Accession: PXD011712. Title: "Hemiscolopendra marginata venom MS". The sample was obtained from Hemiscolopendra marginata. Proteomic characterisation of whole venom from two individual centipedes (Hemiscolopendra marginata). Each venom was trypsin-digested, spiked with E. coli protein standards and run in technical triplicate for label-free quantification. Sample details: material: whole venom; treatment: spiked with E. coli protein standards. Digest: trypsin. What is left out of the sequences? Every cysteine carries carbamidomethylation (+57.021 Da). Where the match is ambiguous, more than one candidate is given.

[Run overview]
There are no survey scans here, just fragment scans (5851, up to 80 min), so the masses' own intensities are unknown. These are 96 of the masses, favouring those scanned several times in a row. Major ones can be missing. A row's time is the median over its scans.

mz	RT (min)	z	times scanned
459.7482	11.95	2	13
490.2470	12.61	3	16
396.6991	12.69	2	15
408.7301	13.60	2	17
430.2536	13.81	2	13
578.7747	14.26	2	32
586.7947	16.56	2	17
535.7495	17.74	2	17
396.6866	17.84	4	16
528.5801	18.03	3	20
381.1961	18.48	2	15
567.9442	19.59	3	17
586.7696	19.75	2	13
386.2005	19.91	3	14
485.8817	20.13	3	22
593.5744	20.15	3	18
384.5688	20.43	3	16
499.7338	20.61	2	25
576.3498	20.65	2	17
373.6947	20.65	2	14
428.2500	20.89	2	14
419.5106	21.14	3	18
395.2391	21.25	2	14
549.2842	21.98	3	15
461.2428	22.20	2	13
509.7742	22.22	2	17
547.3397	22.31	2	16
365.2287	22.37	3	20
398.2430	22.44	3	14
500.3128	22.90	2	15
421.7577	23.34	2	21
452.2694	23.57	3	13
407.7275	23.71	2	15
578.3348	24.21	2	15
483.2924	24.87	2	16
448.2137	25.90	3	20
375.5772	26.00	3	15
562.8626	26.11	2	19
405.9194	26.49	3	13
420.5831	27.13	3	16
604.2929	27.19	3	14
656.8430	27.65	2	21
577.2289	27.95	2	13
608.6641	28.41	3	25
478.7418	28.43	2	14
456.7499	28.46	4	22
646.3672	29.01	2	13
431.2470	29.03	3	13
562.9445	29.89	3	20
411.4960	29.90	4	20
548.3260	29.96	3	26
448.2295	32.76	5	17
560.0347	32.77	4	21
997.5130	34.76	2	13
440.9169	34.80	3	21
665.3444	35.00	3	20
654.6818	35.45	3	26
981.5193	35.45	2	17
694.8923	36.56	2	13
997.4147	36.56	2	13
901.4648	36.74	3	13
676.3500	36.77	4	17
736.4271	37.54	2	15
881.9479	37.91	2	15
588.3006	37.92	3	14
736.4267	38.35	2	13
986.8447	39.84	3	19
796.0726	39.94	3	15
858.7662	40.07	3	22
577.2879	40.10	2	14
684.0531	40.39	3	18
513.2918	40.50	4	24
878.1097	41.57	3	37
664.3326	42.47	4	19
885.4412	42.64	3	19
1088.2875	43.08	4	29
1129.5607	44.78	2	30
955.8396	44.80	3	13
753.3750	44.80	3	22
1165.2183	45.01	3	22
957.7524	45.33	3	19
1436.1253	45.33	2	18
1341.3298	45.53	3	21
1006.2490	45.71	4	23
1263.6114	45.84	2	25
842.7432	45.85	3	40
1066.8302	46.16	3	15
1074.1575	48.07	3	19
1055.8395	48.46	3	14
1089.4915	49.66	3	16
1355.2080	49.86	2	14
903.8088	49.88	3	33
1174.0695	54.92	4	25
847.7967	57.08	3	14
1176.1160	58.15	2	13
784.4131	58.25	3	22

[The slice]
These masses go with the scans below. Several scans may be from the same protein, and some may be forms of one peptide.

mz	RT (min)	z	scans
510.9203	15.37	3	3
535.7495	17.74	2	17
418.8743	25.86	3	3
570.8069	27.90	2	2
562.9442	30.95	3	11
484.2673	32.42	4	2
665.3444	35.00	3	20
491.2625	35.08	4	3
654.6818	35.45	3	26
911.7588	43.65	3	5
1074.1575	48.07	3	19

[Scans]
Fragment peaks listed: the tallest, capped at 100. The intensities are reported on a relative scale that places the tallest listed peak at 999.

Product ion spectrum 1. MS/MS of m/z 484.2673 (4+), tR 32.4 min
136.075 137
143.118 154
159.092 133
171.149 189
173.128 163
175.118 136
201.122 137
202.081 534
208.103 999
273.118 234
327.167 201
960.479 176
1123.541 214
Rank 1: LSNAVVVKYDNWLKER, probability 0.90
Source protein: Venom protein (A0A646QF81, Hemiscolopendra marginata)
Peak annotations: 136.075 -> imm Y, 159.092 -> imm W, 173.128 -> a2, 175.118 -> y1, 201.122 -> b2, 273.118 -> internal SNA, 960.479 -> y7, 1123.541 -> y8

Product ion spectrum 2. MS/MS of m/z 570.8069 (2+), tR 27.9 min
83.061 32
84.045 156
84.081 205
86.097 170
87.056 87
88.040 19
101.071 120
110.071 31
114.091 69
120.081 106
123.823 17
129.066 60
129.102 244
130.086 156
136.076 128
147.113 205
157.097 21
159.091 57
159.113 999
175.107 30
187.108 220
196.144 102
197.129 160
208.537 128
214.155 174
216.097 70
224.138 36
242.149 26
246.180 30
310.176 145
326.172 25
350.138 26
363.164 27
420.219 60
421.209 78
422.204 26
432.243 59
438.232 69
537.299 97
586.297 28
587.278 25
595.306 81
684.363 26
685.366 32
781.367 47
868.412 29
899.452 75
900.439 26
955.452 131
Rank 1: QLTNFVQYK, probability 0.99
Source protein: SLPTX11 (A0A646QCY6, Hemiscolopendra marginata)
Peak annotations: 84.045 -> imm Q-NH3, 84.081 -> imm K-NH3, 86.097 -> imm L/I, 87.056 -> imm N, 101.071 -> a1, 120.081 -> imm F, 129.102 -> y1-H2O, 130.086 -> y1-NH3, 136.076 -> imm Y, 147.113 -> y1, 214.155 -> a2, 224.138 -> b2-H2O, 242.149 -> b2, 310.176 -> y2, 326.172 -> b3-NH3, 363.164 -> internal TNF, 420.219 -> y3-H2O, 421.209 -> y3-NH3, 438.232 -> y3, 537.299 -> y4, 586.297 -> b5-H2O, 587.278 -> b5-NH3, 684.363 -> y5, 685.366 -> b6-H2O, 899.452 -> y7
Another precursor seems to contribute: SVSSWYGEVK, 2+, precursor 571.28. Ions: 187.108 -> b2, 246.180 -> y2, 432.243 -> y4, 595.306 -> y5, 868.412 -> y7, 955.452 -> y8

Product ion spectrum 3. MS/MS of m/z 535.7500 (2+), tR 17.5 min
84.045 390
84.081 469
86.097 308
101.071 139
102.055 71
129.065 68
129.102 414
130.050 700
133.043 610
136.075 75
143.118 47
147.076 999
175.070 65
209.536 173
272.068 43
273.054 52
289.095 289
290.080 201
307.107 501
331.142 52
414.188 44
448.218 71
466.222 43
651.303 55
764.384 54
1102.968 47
Rank 1: SSKYQGLCQ, probability 0.99
Source protein: Cysteine-rich venom protein (A0A646QI21, Hemiscolopendra marginata)
Peak annotations: 84.045 -> imm Q-NH3, 84.081 -> imm K-NH3, 86.097 -> imm L/I, 101.071 -> imm Q, 129.065 -> y1-H2O, 130.050 -> y1-NH3, 133.043 -> imm C(cam), 136.075 -> imm Y, 147.076 -> y1, 175.070 -> b2, 289.095 -> y2-H2O, 290.080 -> y2-NH3, 307.107 -> y2, 331.142 -> internal GLC, 448.218 -> b4-H2O, 466.222 -> b4, 651.303 -> b6, 764.384 -> b7

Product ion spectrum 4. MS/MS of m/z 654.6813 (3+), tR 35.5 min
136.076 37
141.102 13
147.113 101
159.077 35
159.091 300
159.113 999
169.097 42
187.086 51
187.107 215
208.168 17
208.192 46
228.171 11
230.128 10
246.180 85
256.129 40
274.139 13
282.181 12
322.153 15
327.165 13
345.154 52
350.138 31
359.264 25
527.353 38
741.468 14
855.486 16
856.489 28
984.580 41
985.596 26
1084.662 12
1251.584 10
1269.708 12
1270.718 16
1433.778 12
Rank 1: SVSAWYGEVKDVNPAIVK, probability 0.90
Source protein: a variant or close relative of Cysteine-rich venom protein (A0A646QI21, Hemiscolopendra marginata)
Peak annotations: 136.076 -> imm Y, 147.113 -> y1, 159.077 -> internal SA, 159.091 -> imm W, 159.113 -> a2, 169.097 -> b2-H2O, 187.107 -> b2, 228.171 -> y2-H2O, 246.180 -> y2, 256.129 -> b3-H2O, 274.139 -> b3, 282.181 -> internal PAI, 327.165 -> b4-H2O, 345.154 -> internal SAW, 359.264 -> y3, 527.353 -> y5, 855.486 -> y8

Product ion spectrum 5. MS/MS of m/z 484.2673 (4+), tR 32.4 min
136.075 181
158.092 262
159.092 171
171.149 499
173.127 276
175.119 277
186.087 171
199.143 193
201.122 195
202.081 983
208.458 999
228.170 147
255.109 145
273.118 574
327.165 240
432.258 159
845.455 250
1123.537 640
The same precursor as scan 1 and at about the same time. Recurring here: scan 1's b2, y1 and y8.
Rank 1: LSNAVVVKYDNWLKER, probability 0.90
Source protein: Venom protein (A0A646QF81, Hemiscolopendra marginata)
Peak annotations: 136.075 -> imm Y, 158.092 -> y1-NH3, 159.092 -> imm W, 173.127 -> a2, 175.119 -> y1, 201.122 -> b2, 273.118 -> internal SNA, 432.258 -> y3, 845.455 -> y6, 1123.537 -> y8

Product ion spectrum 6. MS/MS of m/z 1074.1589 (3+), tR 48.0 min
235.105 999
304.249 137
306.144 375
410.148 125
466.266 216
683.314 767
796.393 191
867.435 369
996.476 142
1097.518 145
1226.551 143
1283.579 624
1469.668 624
Rank 1: SFASSGGPMIGHYTQMVWGETEALGCGYVK, probability 0.90
Source protein: Cysteine-rich venom protein (A0A646QI21, Hemiscolopendra marginata)
Peak annotations: 235.105 -> b2, 306.144 -> b3, 466.266 -> y4, 683.314 -> y6, 796.393 -> y7, 867.435 -> y8, 996.476 -> y9, 1097.518 -> y10, 1226.551 -> y11, 1283.579 -> y12, 1469.668 -> y13

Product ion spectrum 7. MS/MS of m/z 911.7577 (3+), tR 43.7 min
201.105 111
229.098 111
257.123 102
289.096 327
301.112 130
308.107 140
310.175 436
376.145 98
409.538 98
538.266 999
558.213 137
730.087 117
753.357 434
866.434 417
Rank 1: ADDGQALVFCQYGTGGNILSQPMYK, probability 0.60
Source protein: Cysteine-rich venom protein (A0A646QI21, Hemiscolopendra marginata), if the peptide is right
Peak annotations: 201.105 -> internal PM-CO, 229.098 -> internal PM, 257.123 -> internal GQA, 289.096 -> internal CQ, 301.112 -> internal DGQ, 308.107 -> internal FC, 310.175 -> y2, 538.266 -> y4, 558.213 -> b6, 753.357 -> y6, 866.434 -> y7

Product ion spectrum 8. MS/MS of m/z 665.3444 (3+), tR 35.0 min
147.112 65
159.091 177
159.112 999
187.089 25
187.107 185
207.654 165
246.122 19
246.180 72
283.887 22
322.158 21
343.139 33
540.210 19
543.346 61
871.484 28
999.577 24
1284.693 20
Rank 1: SVSSWYGEVKDVNPSIVK, probability 0.90
Source protein: Cysteine-rich venom protein (A0A646QI21, Hemiscolopendra marginata)
Peak annotations: 147.112 -> y1, 159.091 -> imm W, 159.112 -> a2, 187.107 -> b2, 246.180 -> y2, 543.346 -> y5, 871.484 -> y8, 999.577 -> y9

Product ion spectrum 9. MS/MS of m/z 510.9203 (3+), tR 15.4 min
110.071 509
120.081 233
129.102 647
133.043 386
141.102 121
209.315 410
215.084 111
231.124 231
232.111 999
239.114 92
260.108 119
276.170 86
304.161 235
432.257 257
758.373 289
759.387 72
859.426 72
Rank 1: CVFKHTPNDERK, probability 0.90
Source protein: a variant or close relative of Cysteine-rich venom protein (A0A646QI21, Hemiscolopendra marginata)
Peak annotations: 110.071 -> imm H, 120.081 -> imm F, 129.102 -> y1-H2O, 133.043 -> a1, 232.111 -> a2, 239.114 -> internal HT, 260.108 -> b2, 276.170 -> internal FK, 432.257 -> y3, 758.373 -> y6, 859.426 -> y7

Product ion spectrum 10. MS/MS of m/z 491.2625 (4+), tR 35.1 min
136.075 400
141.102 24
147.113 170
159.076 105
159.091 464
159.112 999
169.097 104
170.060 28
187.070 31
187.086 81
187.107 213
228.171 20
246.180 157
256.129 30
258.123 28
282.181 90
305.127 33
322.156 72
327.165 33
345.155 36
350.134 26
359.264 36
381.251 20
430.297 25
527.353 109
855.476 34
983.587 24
The same neutral mass as scan 4, in a different charge state and at about the same time. The peaks in common include scan 4's b2, y1, y2, y3 and y5.
Rank 1: SVSAWYGEVKDVNPAIVK, probability 0.90
Source protein: a variant or close relative of Cysteine-rich venom protein (A0A646QI21, Hemiscolopendra marginata)
Peak annotations: 136.075 -> imm Y, 147.113 -> y1, 159.076 -> internal SA, 159.091 -> imm W, 159.112 -> a2, 169.097 -> b2-H2O, 187.070 -> internal GE, 187.107 -> b2, 228.171 -> y2-H2O, 246.180 -> y2, 256.129 -> b3-H2O, 258.123 -> internal AW, 282.181 -> internal PAI, 327.165 -> b4-H2O, 345.155 -> internal SAW, 350.134 -> internal YGE, 359.264 -> y3, 381.251 -> internal PAIV, 430.297 -> y4, 527.353 -> y5, 983.587 -> y9

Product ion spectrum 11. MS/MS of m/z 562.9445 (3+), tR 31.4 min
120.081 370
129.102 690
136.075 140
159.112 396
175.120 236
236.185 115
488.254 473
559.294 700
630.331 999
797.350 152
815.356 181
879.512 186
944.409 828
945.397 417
Rank 1: ELRWDDEIAANAQR, probability 0.90
Source protein: Cysteine-rich venom protein (A0A646QI21, Hemiscolopendra marginata)
Peak annotations: 175.120 -> y1, 488.254 -> y4, 559.294 -> y5, 630.331 -> y6, 797.350 -> b6-H2O, 815.356 -> b6, 944.409 -> b7

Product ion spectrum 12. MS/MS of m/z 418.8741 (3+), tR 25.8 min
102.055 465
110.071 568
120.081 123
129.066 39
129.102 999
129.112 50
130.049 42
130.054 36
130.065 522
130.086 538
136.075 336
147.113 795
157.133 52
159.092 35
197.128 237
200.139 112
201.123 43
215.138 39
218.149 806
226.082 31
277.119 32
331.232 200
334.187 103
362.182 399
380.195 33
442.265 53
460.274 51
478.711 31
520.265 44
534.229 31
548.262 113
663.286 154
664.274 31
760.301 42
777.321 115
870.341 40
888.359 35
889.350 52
Rank 1: ELHWDNEIAK, probability 0.99
Source protein: a variant or close relative of Cysteine-rich venom protein (A0A646QI21, Hemiscolopendra marginata)
Peak annotations: 102.055 -> a1, 110.071 -> imm H, 129.102 -> y1-H2O, 130.086 -> y1-NH3, 147.113 -> y1, 159.092 -> imm W, 200.139 -> y2-H2O, 201.123 -> y2-NH3, 215.138 -> a2, 218.149 -> y2, 331.232 -> y3, 362.182 -> b3-H2O, 380.195 -> b3, 442.265 -> y4-H2O, 460.274 -> y4, 548.262 -> b4-H2O, 663.286 -> b5-H2O, 777.321 -> b6-H2O

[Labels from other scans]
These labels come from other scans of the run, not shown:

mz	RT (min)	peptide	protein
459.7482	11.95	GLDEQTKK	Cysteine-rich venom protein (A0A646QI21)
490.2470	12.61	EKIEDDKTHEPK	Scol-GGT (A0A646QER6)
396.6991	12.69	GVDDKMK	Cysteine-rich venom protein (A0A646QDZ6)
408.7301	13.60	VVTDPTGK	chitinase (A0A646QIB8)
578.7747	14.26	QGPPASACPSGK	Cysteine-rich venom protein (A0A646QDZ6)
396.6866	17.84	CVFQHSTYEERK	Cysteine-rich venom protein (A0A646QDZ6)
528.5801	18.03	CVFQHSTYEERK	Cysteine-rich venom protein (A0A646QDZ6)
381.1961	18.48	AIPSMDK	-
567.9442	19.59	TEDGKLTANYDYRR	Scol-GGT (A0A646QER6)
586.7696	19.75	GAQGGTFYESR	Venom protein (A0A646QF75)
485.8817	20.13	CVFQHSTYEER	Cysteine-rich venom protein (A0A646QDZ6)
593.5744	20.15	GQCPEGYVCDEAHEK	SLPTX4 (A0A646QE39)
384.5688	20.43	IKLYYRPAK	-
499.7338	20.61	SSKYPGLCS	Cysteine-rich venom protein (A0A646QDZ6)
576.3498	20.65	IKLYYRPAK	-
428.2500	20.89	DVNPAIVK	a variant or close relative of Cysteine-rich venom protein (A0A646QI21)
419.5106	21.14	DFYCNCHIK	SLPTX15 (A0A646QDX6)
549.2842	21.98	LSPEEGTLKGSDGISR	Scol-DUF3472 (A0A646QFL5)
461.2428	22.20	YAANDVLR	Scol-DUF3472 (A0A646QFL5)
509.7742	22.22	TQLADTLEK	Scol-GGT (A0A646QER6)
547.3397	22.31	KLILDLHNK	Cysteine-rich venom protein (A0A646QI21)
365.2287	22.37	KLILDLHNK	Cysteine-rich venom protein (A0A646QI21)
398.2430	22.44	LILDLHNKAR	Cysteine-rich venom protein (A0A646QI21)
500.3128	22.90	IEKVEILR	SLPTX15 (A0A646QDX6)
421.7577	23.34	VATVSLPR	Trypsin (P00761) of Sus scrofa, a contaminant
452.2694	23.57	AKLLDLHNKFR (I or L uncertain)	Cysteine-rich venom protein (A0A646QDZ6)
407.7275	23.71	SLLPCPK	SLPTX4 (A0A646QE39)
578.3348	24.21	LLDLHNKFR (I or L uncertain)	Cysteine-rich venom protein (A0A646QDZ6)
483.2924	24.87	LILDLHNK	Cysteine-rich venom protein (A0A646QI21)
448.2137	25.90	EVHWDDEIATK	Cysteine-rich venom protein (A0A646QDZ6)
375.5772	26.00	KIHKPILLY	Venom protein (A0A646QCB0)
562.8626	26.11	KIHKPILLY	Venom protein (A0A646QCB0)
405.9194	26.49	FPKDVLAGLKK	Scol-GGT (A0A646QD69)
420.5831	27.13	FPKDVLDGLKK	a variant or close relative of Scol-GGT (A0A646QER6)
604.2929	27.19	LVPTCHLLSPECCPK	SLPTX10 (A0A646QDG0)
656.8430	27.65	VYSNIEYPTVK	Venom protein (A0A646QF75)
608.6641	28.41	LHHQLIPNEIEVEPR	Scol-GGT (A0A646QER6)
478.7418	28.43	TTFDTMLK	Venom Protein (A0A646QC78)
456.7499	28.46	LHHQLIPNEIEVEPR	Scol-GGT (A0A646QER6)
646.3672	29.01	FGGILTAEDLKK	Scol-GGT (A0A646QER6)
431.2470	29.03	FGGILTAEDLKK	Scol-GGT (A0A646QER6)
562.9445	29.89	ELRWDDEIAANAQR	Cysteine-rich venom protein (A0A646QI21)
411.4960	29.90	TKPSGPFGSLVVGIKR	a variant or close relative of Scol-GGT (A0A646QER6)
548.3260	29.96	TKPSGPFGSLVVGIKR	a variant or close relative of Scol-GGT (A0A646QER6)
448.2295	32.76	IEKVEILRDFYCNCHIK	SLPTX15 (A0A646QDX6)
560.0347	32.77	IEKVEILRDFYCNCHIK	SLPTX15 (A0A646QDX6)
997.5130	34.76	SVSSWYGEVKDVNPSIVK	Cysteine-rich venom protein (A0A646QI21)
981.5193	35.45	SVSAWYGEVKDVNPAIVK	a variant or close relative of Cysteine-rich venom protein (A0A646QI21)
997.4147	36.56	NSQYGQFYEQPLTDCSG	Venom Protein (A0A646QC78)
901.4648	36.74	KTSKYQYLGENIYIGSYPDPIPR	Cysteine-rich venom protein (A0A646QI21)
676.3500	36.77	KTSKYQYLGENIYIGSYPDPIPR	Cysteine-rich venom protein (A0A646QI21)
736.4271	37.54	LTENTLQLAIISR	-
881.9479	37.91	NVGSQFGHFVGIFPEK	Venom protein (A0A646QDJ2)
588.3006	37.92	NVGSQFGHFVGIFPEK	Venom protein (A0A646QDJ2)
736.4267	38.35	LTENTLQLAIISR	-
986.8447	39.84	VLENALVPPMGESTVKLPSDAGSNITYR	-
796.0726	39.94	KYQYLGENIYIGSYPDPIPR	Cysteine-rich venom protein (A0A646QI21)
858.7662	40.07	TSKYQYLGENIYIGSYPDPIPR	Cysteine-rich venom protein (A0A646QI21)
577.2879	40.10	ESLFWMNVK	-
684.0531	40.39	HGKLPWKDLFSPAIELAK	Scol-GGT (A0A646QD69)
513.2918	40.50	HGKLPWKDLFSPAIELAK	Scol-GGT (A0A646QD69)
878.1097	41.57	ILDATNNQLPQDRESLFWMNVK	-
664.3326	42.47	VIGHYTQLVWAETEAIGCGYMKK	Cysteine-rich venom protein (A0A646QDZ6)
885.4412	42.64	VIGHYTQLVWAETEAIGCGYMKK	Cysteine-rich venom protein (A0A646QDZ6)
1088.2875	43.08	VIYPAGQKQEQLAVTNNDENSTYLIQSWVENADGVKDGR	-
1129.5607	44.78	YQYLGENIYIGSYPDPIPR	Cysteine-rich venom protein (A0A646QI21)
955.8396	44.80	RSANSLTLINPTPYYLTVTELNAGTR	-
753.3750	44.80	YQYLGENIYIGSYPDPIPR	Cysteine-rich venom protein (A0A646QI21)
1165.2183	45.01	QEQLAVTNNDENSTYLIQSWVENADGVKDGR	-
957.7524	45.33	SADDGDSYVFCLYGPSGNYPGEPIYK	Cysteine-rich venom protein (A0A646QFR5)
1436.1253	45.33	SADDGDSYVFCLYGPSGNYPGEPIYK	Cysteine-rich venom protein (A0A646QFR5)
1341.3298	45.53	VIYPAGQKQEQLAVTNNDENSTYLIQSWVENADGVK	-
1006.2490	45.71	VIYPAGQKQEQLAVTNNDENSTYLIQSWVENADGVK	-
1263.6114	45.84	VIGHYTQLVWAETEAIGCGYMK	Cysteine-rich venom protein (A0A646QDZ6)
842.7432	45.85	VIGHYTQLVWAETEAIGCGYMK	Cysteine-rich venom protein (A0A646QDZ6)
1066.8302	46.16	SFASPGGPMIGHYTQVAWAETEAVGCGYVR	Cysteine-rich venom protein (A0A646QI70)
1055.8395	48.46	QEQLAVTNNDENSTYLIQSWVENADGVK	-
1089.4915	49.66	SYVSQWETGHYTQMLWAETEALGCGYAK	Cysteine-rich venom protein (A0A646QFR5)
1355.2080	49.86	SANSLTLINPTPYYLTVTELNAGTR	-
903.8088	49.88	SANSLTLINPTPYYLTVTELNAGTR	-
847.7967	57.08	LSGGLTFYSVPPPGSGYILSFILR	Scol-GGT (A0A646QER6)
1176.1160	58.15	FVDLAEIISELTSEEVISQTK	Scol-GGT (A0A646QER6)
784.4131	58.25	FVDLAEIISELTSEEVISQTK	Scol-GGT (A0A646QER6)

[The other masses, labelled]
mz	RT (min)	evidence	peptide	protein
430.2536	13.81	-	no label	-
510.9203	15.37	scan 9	CVFKHTPNDERK	a variant or close relative of Cysteine-rich venom protein (A0A646QI21)
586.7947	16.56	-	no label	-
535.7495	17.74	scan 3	SSKYQGLCQ	Cysteine-rich venom protein (A0A646QI21)
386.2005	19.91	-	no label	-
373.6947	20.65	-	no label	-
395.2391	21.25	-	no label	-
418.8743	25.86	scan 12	ELHWDNEIAK	a variant or close relative of Cysteine-rich venom protein (A0A646QI21)
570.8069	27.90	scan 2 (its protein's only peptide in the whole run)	QLTNFVQYK	SLPTX11 (A0A646QCY6) (rests on one peptide)
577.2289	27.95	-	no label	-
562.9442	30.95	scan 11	ELRWDDEIAANAQR	Cysteine-rich venom protein (A0A646QI21)
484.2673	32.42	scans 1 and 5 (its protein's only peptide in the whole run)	LSNAVVVKYDNWLKER	Venom protein (A0A646QF81) (rests on one peptide)
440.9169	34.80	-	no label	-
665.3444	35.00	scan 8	SVSSWYGEVKDVNPSIVK	Cysteine-rich venom protein (A0A646QI21)
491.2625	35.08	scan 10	SVSAWYGEVKDVNPAIVK	a variant or close relative of Cysteine-rich venom protein (A0A646QI21)
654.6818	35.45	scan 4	SVSAWYGEVKDVNPAIVK	a variant or close relative of Cysteine-rich venom protein (A0A646QI21)
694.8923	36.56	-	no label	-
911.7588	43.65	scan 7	ADDGQALVFCQYGTGGNILSQPMYK (uncertain)	Cysteine-rich venom protein (A0A646QI21), if the peptide is right
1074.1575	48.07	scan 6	SFASSGGPMIGHYTQMVWGETEALGCGYVK	Cysteine-rich venom protein (A0A646QI21)
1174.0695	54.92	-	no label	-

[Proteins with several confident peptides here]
- Scans 3, 4, 6, 8, 9, 10, 11 and 12: 7 peptides of Cysteine-rich venom protein (A0A646QI21, Hemiscolopendra marginata) or of its close relatives. Scan 7 may belong here too.